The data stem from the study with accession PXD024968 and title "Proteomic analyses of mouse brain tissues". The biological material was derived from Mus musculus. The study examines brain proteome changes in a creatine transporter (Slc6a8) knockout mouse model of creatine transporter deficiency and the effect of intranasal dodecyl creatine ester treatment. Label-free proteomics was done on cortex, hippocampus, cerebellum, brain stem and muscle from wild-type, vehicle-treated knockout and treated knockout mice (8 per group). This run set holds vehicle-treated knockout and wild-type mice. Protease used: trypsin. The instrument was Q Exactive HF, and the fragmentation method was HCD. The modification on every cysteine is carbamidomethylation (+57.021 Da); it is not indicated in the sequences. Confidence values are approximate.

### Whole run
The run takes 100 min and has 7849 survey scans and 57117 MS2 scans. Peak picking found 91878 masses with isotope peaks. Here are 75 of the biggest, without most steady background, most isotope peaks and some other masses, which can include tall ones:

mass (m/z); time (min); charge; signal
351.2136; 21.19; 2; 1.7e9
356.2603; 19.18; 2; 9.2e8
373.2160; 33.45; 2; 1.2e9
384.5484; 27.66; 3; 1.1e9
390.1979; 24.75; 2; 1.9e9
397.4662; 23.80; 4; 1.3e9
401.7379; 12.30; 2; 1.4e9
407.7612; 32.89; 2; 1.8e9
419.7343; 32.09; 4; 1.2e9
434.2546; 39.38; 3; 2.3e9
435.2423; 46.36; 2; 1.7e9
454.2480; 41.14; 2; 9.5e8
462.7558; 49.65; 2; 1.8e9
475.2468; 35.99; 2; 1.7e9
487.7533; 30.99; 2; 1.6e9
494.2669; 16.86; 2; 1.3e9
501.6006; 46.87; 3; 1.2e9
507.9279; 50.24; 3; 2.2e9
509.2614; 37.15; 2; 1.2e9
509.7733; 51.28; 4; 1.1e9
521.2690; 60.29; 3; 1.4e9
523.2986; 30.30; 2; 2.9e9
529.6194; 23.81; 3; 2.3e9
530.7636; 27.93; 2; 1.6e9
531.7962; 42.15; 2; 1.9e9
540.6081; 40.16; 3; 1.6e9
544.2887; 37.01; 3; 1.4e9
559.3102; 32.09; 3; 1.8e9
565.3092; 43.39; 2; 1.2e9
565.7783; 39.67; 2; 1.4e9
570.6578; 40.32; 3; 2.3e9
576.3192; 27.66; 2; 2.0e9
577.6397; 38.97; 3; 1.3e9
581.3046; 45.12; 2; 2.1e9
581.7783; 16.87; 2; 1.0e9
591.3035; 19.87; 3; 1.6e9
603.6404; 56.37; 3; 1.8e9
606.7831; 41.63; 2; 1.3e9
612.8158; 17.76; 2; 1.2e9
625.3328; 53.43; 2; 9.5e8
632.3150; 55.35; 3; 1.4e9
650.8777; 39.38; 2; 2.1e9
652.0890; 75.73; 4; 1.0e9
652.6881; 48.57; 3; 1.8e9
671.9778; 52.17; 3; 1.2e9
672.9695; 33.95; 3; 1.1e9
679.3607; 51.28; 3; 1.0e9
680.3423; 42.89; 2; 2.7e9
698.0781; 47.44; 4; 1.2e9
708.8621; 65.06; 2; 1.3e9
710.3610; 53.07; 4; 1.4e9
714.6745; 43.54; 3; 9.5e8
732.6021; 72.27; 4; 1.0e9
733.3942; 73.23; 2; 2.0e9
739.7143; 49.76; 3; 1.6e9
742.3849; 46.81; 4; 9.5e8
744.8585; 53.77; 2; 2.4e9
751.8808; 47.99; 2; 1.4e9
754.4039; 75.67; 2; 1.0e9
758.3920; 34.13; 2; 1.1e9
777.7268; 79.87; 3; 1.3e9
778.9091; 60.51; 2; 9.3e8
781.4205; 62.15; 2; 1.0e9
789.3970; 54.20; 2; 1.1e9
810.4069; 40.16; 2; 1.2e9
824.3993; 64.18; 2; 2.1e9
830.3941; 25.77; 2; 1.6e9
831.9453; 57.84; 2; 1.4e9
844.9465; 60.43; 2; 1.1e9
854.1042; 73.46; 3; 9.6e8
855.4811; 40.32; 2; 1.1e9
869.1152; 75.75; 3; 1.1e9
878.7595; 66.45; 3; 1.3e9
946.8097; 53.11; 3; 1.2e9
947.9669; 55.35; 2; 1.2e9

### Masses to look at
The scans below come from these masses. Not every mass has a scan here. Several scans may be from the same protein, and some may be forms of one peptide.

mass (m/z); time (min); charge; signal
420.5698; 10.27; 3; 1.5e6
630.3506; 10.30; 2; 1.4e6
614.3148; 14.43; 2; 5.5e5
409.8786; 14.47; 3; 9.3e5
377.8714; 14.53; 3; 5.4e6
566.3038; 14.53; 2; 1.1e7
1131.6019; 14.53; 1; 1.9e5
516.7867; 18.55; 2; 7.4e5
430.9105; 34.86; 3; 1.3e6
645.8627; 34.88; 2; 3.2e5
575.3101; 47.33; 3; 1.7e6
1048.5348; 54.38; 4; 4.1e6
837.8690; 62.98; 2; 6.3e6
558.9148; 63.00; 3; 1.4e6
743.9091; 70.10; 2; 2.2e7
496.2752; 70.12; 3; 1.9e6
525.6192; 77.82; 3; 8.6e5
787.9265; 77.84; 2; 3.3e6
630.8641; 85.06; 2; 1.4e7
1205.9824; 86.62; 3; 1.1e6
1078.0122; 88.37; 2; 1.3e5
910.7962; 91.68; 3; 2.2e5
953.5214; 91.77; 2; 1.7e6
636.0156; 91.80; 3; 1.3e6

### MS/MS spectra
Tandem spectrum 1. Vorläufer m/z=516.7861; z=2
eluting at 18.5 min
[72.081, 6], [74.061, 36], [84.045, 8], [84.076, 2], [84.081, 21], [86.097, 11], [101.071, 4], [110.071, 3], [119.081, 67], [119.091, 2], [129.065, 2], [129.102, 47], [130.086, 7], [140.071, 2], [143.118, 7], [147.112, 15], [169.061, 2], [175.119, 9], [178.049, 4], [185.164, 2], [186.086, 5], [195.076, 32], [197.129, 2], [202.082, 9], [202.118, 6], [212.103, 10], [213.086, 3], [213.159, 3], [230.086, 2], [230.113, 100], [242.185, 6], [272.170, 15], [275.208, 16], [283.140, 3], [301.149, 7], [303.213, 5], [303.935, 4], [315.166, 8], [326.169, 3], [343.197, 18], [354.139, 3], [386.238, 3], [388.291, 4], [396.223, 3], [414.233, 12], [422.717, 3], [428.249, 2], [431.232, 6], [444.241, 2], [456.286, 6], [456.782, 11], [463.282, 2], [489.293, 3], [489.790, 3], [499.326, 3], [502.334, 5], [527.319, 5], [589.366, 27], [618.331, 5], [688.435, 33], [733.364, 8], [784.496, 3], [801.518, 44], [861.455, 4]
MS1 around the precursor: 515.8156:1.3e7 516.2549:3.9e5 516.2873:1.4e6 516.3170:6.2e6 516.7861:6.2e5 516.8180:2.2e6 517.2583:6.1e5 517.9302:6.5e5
Peaks accounted for: 84.045: Imm-E-H2O; 84.081: Imm-K-NH3; 86.097: Imm-L/I; 143.118: a2; 175.119: y1; 303.213: y2; 386.238: a4; 396.223: b4-H2O; 414.233: b4; 422.717: y6-NH3 2+; 431.232: y6 2+; 618.331: y4; 733.364: y5; 861.455: y6
Match: GLKDWEKR as its M+1 isotope (fair, 75%) / another sequence or form (speculative, 25%)
Protein: Adenylosuccinate synthetase isozyme 1 (Adss1, P28650), if the peptide is right

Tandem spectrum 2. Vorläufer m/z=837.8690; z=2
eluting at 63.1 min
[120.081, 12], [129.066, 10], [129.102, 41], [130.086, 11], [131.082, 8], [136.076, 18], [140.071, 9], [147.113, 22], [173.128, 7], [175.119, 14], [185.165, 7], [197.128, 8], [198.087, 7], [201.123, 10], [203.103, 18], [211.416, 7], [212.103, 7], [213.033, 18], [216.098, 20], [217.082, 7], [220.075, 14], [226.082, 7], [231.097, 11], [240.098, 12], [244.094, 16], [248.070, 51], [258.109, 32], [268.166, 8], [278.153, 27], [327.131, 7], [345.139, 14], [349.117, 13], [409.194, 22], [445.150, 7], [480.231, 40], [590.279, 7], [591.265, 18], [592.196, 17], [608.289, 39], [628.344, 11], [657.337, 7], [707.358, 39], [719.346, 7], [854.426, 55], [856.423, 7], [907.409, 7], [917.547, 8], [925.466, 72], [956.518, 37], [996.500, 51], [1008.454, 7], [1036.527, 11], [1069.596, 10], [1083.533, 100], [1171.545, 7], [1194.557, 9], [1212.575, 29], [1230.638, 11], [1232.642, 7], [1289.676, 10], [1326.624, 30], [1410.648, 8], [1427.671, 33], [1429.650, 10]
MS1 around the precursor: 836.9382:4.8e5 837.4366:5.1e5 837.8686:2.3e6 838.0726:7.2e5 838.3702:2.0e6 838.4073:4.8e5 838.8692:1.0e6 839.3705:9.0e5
Peaks accounted for: 120.081: Imm-F; 129.102: y1-H2O; 130.086: y1-NH3; 147.113: y1; 198.087: int TN-H2O; 216.098: int TN; 217.082: int ES; 220.075: a2; 226.082: int NE-H2O; 244.094: int NE; 248.070: b2; 278.153: y2; 327.131: int TNE-H2O; 345.139: int TNE; 349.117: b3; 409.194: y3; 445.150: b4-H2O; 480.231: y4; 591.265: y5-NH3; 608.289: y5; 707.358: y6; 854.426: y7; 925.466: y8; 996.500: y9; 1083.533: y10; 1194.557: y11-H2O; 1212.575: y11; 1326.624: y12; 1410.648: y13-NH3; 1427.671: y13
Match: SCTNESAAFVQAMMK (firm, 99%)
Protein: Carnitine O-palmitoyltransferase 1, muscle isoform (Cpt1b, Q924X2)

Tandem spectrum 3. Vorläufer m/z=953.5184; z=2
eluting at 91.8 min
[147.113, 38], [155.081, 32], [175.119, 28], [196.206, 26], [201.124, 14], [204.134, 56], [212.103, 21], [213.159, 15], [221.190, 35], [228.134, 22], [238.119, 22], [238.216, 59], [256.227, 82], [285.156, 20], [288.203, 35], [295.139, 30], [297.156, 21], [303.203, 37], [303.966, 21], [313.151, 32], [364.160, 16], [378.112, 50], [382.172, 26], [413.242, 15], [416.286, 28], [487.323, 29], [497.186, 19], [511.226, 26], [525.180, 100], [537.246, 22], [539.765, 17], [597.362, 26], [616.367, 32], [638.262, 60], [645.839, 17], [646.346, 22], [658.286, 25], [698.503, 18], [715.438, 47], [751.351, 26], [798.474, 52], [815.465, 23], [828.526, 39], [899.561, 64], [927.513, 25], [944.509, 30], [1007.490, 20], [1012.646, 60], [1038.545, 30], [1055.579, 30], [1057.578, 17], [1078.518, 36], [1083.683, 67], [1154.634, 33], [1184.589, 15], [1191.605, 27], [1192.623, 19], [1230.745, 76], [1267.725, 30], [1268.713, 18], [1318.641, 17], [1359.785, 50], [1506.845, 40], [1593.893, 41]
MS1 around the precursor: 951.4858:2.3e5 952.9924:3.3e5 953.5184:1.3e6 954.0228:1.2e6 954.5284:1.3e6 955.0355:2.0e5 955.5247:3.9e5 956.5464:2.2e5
Peaks accounted for: 147.113: y1; 155.081: b2; 204.134: y2; 212.103: b3; 213.159: int IV; 285.156: a4; 295.139: b4-H2O; 303.203: y3; 313.151: b4; 382.172: b5-H2O; 413.242: int AIVE; 416.286: y4; 487.323: y5; 616.367: y6; 658.286: b7-H2O; 715.438: y7; 828.526: y8; 899.561: y9; 944.509: p-H2O 2+; 1007.490: b10; 1012.646: y10; 1078.518: b11; 1083.683: y11; 1191.605: b12; 1230.745: y12; 1359.785: y13; 1506.845: y14; 1593.893: y15
Match: GPGTSFEFALAIVEALVGK (firm, 99%)
Protein: Parkinson disease protein 7 homolog (Park7, Q99LX0)

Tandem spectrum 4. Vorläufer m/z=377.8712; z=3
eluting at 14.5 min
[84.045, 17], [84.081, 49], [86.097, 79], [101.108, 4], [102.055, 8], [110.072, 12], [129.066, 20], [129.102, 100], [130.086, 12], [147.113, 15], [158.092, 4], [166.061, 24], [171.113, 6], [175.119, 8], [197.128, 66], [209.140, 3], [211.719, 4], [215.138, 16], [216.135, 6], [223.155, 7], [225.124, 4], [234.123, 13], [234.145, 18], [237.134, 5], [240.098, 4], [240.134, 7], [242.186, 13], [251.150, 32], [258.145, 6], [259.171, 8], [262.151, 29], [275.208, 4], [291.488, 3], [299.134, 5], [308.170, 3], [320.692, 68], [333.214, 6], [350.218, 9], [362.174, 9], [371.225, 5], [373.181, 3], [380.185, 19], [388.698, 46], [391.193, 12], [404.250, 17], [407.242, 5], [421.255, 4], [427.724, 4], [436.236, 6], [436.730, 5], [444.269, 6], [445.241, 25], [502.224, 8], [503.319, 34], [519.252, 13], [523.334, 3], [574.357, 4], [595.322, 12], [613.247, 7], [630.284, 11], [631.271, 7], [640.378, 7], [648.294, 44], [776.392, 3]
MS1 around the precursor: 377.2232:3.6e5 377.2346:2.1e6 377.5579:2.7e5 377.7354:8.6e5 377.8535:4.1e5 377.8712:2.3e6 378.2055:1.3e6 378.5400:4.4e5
Peaks accounted for: 84.045: Imm-E-H2O; 84.081: Imm-K-NH3; 86.097: Imm-L/I; 101.108: Imm-K; 102.055: a1; 158.092: y1-NH3; 175.119: y1; 215.138: a2; 225.124: b2-H2O; 234.145: b4-NH3 2+; 262.151: y2; 373.181: y3-H2O; 380.185: y6-NH3 2+; 388.698: y6 2+; 391.193: y3; 436.236: y7-H2O 2+; 436.730: y7-NH3 2+; 445.241: y7 2+; 502.224: y4-NH3; 519.252: y4; 630.284: y5-H2O; 631.271: y5-NH3; 648.294: y5; 776.392: y6
Match: EILKEQESR (firm, 99%)
Protein: Parkinson disease protein 7 homolog (Park7, Q99LX0)

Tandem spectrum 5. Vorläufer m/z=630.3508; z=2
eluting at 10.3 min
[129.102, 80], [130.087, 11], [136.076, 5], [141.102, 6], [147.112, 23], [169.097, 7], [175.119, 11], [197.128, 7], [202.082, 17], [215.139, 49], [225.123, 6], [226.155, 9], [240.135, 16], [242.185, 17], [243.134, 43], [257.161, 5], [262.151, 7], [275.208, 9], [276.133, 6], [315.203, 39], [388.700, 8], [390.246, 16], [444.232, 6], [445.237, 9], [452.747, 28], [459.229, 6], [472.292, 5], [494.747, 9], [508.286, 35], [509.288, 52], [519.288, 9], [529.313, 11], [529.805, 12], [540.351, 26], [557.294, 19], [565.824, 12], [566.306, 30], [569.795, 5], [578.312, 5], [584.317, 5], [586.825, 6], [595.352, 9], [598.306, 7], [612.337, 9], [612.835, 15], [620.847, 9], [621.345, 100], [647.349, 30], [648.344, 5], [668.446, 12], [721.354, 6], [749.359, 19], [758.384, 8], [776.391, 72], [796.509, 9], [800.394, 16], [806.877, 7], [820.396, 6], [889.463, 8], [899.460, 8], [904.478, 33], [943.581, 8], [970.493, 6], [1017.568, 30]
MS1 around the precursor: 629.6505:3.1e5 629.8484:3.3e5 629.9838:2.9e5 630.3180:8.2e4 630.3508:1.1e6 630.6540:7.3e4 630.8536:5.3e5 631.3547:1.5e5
Relative to scan 4, this peptide measures about 128.10 Da heavier. Shifted by that mass: that scan's y2 to 390.246 (y3 here), y3 to 519.288 (y4 here), y4 to 647.349 (y5 here), y5 to 776.391 (y6 here), y6 to 904.478 (y7 here).
Peaks accounted for: 129.102: y1-H2O; 130.087: y1-NH3; 147.112: y1; 215.139: a2; 225.123: b2-H2O; 242.185: int LK; 243.134: b2; 388.700: y6 2+; 390.246: y3; 444.232: y7-NH3 2+; 452.747: y7 2+; 509.288: y8 2+; 519.288: y4; 557.294: b9 2+; 565.824: y9 2+; 595.352: b5-H2O; 621.345: p-H2O 2+; 647.349: y5; 758.384: y6-H2O; 776.391: y6; 904.478: y7; 1017.568: y8
Match: EILKEQESRK (firm, 99%)
Protein: Parkinson disease protein 7 homolog (Park7, Q99LX0)

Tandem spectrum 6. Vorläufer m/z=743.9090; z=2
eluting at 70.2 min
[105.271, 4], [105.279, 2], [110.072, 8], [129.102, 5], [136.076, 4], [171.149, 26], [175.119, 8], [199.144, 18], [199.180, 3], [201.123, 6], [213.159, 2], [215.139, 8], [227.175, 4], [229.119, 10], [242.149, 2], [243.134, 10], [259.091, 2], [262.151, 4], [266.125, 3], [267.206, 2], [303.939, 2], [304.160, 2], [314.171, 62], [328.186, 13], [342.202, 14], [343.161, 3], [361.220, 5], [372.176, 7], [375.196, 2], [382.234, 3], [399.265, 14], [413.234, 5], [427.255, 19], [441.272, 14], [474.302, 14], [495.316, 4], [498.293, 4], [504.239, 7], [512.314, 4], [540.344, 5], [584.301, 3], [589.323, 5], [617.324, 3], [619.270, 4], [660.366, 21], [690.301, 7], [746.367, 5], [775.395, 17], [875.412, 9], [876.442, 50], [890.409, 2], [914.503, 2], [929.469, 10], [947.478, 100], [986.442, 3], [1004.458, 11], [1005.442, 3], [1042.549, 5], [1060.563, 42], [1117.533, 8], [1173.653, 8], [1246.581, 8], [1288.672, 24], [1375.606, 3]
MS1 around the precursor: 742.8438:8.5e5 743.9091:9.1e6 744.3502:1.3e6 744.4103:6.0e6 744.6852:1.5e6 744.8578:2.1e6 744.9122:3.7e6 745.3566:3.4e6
Peaks accounted for: 171.149: a2; 175.119: y1; 199.144: b2; 199.180: int LL-CO; 201.123: int DL-CO; 213.159: int IV; 227.175: int LL; 229.119: int DL; 262.151: y2; 314.171: b3; 328.186: int VDL; 342.202: int DLL; 361.220: y3; 427.255: b4; 441.272: int VDLL; 474.302: y4; 540.344: b5; 660.366: y6; 775.395: y7; 876.442: y8; 929.469: y9-H2O; 947.478: y9; 1042.549: y10-H2O; 1060.563: y10; 1173.653: y11; 1288.672: y12
Match: VVDLLATDADIVSR (firm, 99%)
Protein: Adenylosuccinate synthetase isozyme 1 (Adss1, P28650)
Probable co-eluting peptide: IEELEEEIEAER/2 at m/z 744.86, with 243.134: b2; 304.160: y2; 372.176: b3; 375.196: y3; 504.239: y4; 617.324: y5; 746.367: y6; 875.412: y7; 1004.458: y8; 1117.533: y9; 1246.581: y10

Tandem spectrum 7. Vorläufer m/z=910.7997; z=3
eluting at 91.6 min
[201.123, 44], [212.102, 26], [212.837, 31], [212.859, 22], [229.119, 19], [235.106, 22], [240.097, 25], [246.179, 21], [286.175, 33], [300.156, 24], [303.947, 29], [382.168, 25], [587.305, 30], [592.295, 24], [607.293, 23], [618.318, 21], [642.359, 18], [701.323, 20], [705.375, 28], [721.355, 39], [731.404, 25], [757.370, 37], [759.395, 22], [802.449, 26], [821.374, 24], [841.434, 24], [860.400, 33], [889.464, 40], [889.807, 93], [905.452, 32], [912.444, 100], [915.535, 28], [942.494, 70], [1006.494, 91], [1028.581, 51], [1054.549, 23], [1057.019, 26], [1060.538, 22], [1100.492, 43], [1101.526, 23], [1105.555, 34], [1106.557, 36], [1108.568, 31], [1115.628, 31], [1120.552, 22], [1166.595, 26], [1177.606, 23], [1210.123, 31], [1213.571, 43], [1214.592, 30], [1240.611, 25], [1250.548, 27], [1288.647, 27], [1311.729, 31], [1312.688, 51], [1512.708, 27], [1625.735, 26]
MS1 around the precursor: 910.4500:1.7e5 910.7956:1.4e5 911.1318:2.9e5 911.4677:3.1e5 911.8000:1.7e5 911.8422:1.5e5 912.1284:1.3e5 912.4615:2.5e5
Peaks accounted for: 212.102: b3; 246.179: y2; 382.168: b5-H2O; 759.395: y14 2+; 821.374: y7; 942.494: y9-CH4SO; 1006.494: y9; 1100.492: b11; 1105.555: y10; 1106.557: y10 13C; 1213.571: b12; 1288.647: y24 2+; 1512.708: b15
Match: GPGTSFEFALAIVEALVGKDM(ox)ANQVK + a sodium ion in place of a proton (+21.982 Da) (site open) (tentative, 40%) / another sequence or form (tentative, 60%)
Protein: Parkinson disease protein 7 homolog (Park7, Q99LX0), if the peptide is right

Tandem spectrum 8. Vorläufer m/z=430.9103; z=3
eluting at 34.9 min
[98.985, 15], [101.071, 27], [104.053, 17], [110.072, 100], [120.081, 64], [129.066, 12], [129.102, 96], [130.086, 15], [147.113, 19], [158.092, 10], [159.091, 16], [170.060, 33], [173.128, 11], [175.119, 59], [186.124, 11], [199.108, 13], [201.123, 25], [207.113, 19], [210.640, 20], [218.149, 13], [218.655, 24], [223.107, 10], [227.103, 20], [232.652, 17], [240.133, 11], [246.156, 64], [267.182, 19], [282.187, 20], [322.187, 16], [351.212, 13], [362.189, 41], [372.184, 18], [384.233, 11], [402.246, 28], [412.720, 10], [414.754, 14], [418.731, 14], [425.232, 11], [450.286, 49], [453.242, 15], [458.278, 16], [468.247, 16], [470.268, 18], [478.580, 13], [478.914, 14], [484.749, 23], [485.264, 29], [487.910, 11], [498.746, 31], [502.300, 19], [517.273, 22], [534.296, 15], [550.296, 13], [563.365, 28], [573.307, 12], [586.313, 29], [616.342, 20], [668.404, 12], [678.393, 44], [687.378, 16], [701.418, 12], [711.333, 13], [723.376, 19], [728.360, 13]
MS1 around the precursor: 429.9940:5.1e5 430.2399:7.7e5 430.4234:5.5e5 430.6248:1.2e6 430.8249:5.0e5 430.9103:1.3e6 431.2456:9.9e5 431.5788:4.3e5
Peaks accounted for: 101.071: Imm-Q; 120.081: b2-H2O 2+; 129.102: y1-H2O; 130.086: y1-NH3; 147.113: y1; 240.133: b2-NH3; 282.187: y4 2+; 372.184: b3; 425.232: p-NH3 3+; 450.286: y3; 468.247: b4-NH3; 485.264: b4; 563.365: y4; 573.307: y9-NH3 2+; 678.393: y5; 711.333: b6-NH3; 728.360: b6
Match: KQDLQDLFRK (firm, 99%)
Protein: Carnitine O-palmitoyltransferase 1, muscle isoform (Cpt1b, Q924X2)

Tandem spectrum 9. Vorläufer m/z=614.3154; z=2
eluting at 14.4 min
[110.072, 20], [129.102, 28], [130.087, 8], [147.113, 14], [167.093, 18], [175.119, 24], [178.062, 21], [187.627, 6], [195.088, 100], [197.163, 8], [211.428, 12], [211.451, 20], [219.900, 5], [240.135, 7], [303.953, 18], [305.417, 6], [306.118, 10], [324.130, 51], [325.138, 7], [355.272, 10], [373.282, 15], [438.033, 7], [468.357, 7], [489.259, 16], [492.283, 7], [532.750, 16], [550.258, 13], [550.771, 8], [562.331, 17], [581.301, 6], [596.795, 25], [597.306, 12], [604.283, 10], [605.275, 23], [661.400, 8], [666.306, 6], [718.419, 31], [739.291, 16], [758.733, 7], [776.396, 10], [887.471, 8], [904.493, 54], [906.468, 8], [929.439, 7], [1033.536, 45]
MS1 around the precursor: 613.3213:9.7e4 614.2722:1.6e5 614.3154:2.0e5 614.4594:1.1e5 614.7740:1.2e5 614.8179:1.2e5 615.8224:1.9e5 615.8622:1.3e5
Peaks accounted for: 110.072: Imm-H; 129.102: y1-H2O; 130.087: y1-NH3; 147.113: y1; 167.093: a2; 195.088: b2; 306.118: b3-H2O; 324.130: b3; 532.750: b10-NH3 2+; 562.331: y5; 661.400: y6; 666.306: b6; 718.419: y7; 887.471: y8-NH3; 904.493: y8; 1033.536: y9
Match: GHEWGVTTGRK (firm, 99%)
Protein: Adenylosuccinate synthetase isozyme 1 (Adss1, P28650)

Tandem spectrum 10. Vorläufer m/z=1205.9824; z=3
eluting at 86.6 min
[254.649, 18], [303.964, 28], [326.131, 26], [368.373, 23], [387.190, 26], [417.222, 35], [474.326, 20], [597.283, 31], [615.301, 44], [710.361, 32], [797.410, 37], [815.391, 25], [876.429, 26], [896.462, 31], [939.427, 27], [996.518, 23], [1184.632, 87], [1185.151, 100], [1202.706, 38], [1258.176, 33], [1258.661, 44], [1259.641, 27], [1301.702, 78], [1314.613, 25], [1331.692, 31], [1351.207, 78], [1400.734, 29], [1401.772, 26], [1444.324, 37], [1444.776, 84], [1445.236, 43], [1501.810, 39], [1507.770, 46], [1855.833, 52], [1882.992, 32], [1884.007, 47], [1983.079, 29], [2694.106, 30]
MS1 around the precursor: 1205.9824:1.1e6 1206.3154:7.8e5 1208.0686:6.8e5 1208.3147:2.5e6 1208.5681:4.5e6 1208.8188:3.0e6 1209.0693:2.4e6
Peaks accounted for: 326.131: b3-H2O; 474.326: y4; 597.283: b6-H2O; 615.301: b6; 710.361: b7-H2O; 797.410: b8-H2O; 896.462: b9-H2O; 1184.632: y21 2+; 1202.706: y10; 1258.176: y22 2+; 1301.702: y23 2+; 1351.207: y24 2+; 1400.734: y25 2+; 1882.992: y16; 1884.007: y16 13C
Match: EVDASLLSVVSFPAFAVEDSHLVELTKQEIITK as its M+1 isotope (good, 90%)
Protein: Phosphorylase b kinase regulatory subunit alpha, skeletal muscle isoform (Phka1, P18826)

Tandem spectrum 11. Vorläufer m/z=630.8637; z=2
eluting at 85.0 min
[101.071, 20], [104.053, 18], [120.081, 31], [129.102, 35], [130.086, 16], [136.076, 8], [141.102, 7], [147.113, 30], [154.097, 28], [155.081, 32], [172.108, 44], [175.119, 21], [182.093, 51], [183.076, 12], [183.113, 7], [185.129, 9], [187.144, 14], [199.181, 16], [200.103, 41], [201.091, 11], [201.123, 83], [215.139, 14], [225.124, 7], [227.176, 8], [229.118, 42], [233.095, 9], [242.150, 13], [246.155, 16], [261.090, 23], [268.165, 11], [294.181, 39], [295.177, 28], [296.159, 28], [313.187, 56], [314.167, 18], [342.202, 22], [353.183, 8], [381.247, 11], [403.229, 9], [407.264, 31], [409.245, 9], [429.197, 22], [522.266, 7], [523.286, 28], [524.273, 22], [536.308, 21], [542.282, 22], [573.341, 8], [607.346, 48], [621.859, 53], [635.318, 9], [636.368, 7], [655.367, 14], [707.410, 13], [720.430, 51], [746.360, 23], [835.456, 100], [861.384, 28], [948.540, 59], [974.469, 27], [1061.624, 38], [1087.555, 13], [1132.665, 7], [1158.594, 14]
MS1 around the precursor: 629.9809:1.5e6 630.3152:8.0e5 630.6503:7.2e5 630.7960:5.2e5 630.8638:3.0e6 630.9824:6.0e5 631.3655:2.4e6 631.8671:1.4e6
Peaks accounted for: 101.071: a1; 120.081: Imm-F; 129.102: y1-H2O; 130.086: y1-NH3; 147.113: y1; 172.108: a2; 182.093: b2-H2O; 183.076: b2-NH3; 185.129: int AL; 199.181: int LL-CO; 200.103: b2; 201.123: int LD-CO; 227.176: int LL; 229.118: int LD; 294.181: y2; 295.177: b3-H2O; 296.159: b3-NH3; 313.187: b3; 342.202: int LLD; 407.264: y3; 409.245: b4-NH3; 429.197: int DIAE; 523.286: b5-H2O; 524.273: b5-NH3; 536.308: y4; 607.346: y5; 621.859: p-H2O 2+; 636.368: b6-H2O; 707.410: b7-H2O; 720.430: y6; 835.456: y7; 948.540: y8; 1061.624: y9; 1132.665: y10
Match: QALLDIAELFK (firm, 99%)
Protein: Carnitine O-palmitoyltransferase 1, muscle isoform (Cpt1b, Q924X2)

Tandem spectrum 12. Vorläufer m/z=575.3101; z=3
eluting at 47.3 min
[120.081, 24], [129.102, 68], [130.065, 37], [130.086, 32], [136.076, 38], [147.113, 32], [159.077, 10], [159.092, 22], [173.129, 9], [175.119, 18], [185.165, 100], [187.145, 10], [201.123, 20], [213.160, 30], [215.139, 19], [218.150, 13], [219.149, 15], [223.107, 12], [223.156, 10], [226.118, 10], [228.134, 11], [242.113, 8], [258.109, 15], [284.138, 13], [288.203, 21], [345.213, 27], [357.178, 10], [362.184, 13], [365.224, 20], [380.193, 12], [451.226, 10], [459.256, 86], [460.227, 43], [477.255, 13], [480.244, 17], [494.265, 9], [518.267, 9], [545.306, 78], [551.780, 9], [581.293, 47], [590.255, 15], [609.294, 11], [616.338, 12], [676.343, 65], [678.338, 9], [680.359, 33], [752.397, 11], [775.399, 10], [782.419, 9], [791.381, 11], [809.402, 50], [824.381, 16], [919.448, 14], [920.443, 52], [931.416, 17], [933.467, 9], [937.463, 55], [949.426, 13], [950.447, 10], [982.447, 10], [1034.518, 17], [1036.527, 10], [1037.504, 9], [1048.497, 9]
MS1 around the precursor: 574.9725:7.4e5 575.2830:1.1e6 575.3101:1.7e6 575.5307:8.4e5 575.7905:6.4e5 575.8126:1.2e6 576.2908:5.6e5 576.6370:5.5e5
Peaks accounted for: 129.102: y1-H2O; 130.086: y1-NH3; 136.076: Imm-Y; 147.113: y1; 215.139: a2; 345.213: y3; 362.184: b3-H2O; 380.193: b3; 477.255: b8-H2O 2+; 494.265: y12 3+; 551.780: b9 2+; 752.397: y6
Match: ELHIQNVHMYLPTK as its M+1 isotope (tentative, 50%) / another sequence or form (tentative, 50%)
Protein: Phosphorylase b kinase regulatory subunit alpha, skeletal muscle isoform (Phka1, P18826), if the peptide is right

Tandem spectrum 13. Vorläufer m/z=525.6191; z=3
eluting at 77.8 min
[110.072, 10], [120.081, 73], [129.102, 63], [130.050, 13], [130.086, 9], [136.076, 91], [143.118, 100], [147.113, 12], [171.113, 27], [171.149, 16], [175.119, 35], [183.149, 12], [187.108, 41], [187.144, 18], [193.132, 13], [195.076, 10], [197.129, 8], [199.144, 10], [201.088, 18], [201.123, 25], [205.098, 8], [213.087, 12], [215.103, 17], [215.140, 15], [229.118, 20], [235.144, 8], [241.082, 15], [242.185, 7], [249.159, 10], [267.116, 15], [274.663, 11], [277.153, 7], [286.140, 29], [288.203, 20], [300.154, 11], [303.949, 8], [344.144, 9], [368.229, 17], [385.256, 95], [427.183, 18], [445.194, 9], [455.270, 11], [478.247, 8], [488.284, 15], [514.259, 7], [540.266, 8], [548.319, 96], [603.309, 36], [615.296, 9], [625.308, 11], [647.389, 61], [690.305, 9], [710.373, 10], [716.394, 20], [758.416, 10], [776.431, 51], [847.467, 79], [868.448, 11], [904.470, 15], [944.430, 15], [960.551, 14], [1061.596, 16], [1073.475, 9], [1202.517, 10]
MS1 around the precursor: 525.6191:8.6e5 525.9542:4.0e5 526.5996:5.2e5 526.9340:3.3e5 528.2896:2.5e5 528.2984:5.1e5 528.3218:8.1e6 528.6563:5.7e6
Peaks accounted for: 136.076: Imm-Y; 143.118: a2; 171.113: b2; 175.119: y1; 187.108: int DV-CO; 187.144: int TI-CO; 193.132: y3 2+; 197.129: int TI-H2O; 201.088: int AE; 201.123: int ID-CO; 215.103: int DV; 215.140: int TI; 229.118: int ID; 274.663: y4 2+; 286.140: b3; 288.203: y2; 300.154: int AEV; 344.144: int DVE; 368.229: y3-NH3; 385.256: y3; 445.194: int DVET; 548.319: y4; 615.296: b6; 647.389: y5; 710.373: b7-H2O; 758.416: y6-H2O; 776.431: y6; 847.467: y7; 960.551: y8; 1061.596: y9
Match: GIDVETIAEVYPIR (firm, 99%)
Protein: Phosphorylase b kinase regulatory subunit alpha, skeletal muscle isoform (Phka1, P18826)
Probable co-eluting peptide: VVESMQSTLDAEIR/3 at m/z 526.60, with 199.144: b2; 488.284: y4; 603.309: y5; 716.394: y6; 904.470: y8

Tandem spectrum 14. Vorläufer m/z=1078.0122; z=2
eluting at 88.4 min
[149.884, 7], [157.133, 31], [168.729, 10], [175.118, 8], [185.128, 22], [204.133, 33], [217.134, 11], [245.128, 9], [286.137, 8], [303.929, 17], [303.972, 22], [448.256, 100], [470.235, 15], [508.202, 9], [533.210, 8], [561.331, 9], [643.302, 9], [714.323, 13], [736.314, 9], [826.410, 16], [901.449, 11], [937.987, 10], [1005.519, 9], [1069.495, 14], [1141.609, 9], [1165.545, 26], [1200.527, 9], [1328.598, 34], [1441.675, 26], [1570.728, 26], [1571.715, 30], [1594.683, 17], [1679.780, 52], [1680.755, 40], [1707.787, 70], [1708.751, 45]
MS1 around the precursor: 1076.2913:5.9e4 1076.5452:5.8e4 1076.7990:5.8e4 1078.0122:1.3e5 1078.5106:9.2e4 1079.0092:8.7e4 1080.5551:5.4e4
Peaks accounted for: no ion series assigned
Match: unassigned

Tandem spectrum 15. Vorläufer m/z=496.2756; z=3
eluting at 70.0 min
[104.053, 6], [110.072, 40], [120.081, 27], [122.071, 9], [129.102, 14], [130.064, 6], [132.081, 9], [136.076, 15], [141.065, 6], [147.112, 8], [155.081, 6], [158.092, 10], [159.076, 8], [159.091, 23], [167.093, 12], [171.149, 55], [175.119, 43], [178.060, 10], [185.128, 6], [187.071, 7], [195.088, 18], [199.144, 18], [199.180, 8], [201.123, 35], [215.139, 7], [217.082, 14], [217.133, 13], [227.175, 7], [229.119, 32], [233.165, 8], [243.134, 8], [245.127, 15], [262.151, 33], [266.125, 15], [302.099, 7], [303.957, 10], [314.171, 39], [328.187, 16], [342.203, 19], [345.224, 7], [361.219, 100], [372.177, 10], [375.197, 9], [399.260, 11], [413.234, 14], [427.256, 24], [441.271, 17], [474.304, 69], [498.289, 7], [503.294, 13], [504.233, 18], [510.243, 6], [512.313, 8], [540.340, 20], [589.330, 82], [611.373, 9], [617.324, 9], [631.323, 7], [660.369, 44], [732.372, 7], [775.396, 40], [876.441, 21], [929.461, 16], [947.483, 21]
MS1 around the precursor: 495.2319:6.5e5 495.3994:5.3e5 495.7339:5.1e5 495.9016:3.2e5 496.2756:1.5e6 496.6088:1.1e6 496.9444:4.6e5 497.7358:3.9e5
Same neutral mass as scan 6, at another charge and at about the same time. Shared peaks include that scan's y1, y2, y3, y4, y6, y7, y8 and y9.
Peaks accounted for: 158.092: y1-NH3; 159.076: int DA-CO; 171.149: a2; 175.119: y1; 185.128: int LA; 187.071: int DA; 199.144: b2; 199.180: int LL-CO; 201.123: int DL-CO; 217.082: int TD; 227.175: int LL; 229.119: int DL; 245.127: y2-NH3; 262.151: y2; 302.099: int DAD; 314.171: b3; 328.187: int VDL; 342.203: int DLL; 361.219: y3; 399.260: a4; 427.256: b4; 441.271: int VDLL; 474.304: y4; 540.340: b5; 589.330: y5; 611.373: b6; 660.369: y6; 775.396: y7; 876.441: y8; 929.461: y9-H2O; 947.483: y9
Match: VVDLLATDADIVSR (firm, 99%)
Protein: Adenylosuccinate synthetase isozyme 1 (Adss1, P28650)

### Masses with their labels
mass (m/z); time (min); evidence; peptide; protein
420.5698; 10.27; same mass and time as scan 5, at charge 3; EILKEQESRK; Park7
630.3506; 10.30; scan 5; EILKEQESRK; Park7
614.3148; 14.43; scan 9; GHEWGVTTGRK; Adss1
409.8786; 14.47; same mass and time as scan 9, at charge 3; GHEWGVTTGRK; Adss1
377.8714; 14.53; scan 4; EILKEQESR; Park7
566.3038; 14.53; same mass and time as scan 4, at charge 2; EILKEQESR; Park7
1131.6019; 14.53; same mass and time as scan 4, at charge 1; EILKEQESR; Park7
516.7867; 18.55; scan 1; GLKDWEKR as its M+1 isotope (uncertain); Adss1, if the peptide is right
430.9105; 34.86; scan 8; KQDLQDLFRK; Cpt1b
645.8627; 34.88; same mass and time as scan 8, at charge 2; KQDLQDLFRK; Cpt1b
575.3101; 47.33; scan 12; ELHIQNVHMYLPTK as its M+1 isotope (only a guess); Phka1, if the peptide is right
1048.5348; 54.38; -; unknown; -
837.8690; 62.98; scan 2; SCTNESAAFVQAMMK; Cpt1b
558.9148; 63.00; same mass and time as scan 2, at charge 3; SCTNESAAFVQAMMK; Cpt1b
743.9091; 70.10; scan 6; VVDLLATDADIVSR; Adss1
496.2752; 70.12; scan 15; VVDLLATDADIVSR; Adss1
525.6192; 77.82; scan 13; GIDVETIAEVYPIR; Phka1
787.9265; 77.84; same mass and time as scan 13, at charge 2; GIDVETIAEVYPIR; Phka1
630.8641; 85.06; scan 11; QALLDIAELFK; Cpt1b
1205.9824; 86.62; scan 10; EVDASLLSVVSFPAFAVEDSHLVELTKQEIITK as its M+1 isotope; Phka1
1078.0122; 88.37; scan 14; unknown; -
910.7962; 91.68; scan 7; GPGTSFEFALAIVEALVGKDM(ox)ANQVK and a sodium ion in place of a proton (+21.982 Da), position not fixed by the fragments (only a guess); Park7, if the peptide is right
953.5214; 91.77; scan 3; GPGTSFEFALAIVEALVGK; Park7
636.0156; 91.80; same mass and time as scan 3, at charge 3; GPGTSFEFALAIVEALVGK; Park7

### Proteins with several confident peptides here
- Scans 2, 8 and 11: 3 peptides of Carnitine O-palmitoyltransferase 1, muscle isoform (Cpt1b, Q924X2). These scans cover residues 607-621, 626-635 and 756-766 of its 772 residues.
- Scans 3, 4 and 5: 3 peptides of Parkinson disease protein 7 homolog (Park7, Q99LX0). These scans cover residues 90-99 and 157-175 of its 189 residues. Scan 7 may belong here too.
- Scans 6, 9 and 15: 2 peptides of Adenylosuccinate synthetase isozyme 1 (Adss1, P28650). These scans cover residues 49-62 and 326-336 of its 457 residues. Scan 1 may belong here too.
- Scans 10 and 13: 2 peptides of Phosphorylase b kinase regulatory subunit alpha, skeletal muscle isoform (Phka1, P18826). These scans cover residues 254-286 and 459-472 of its 1241 residues. Scan 12 may belong here too.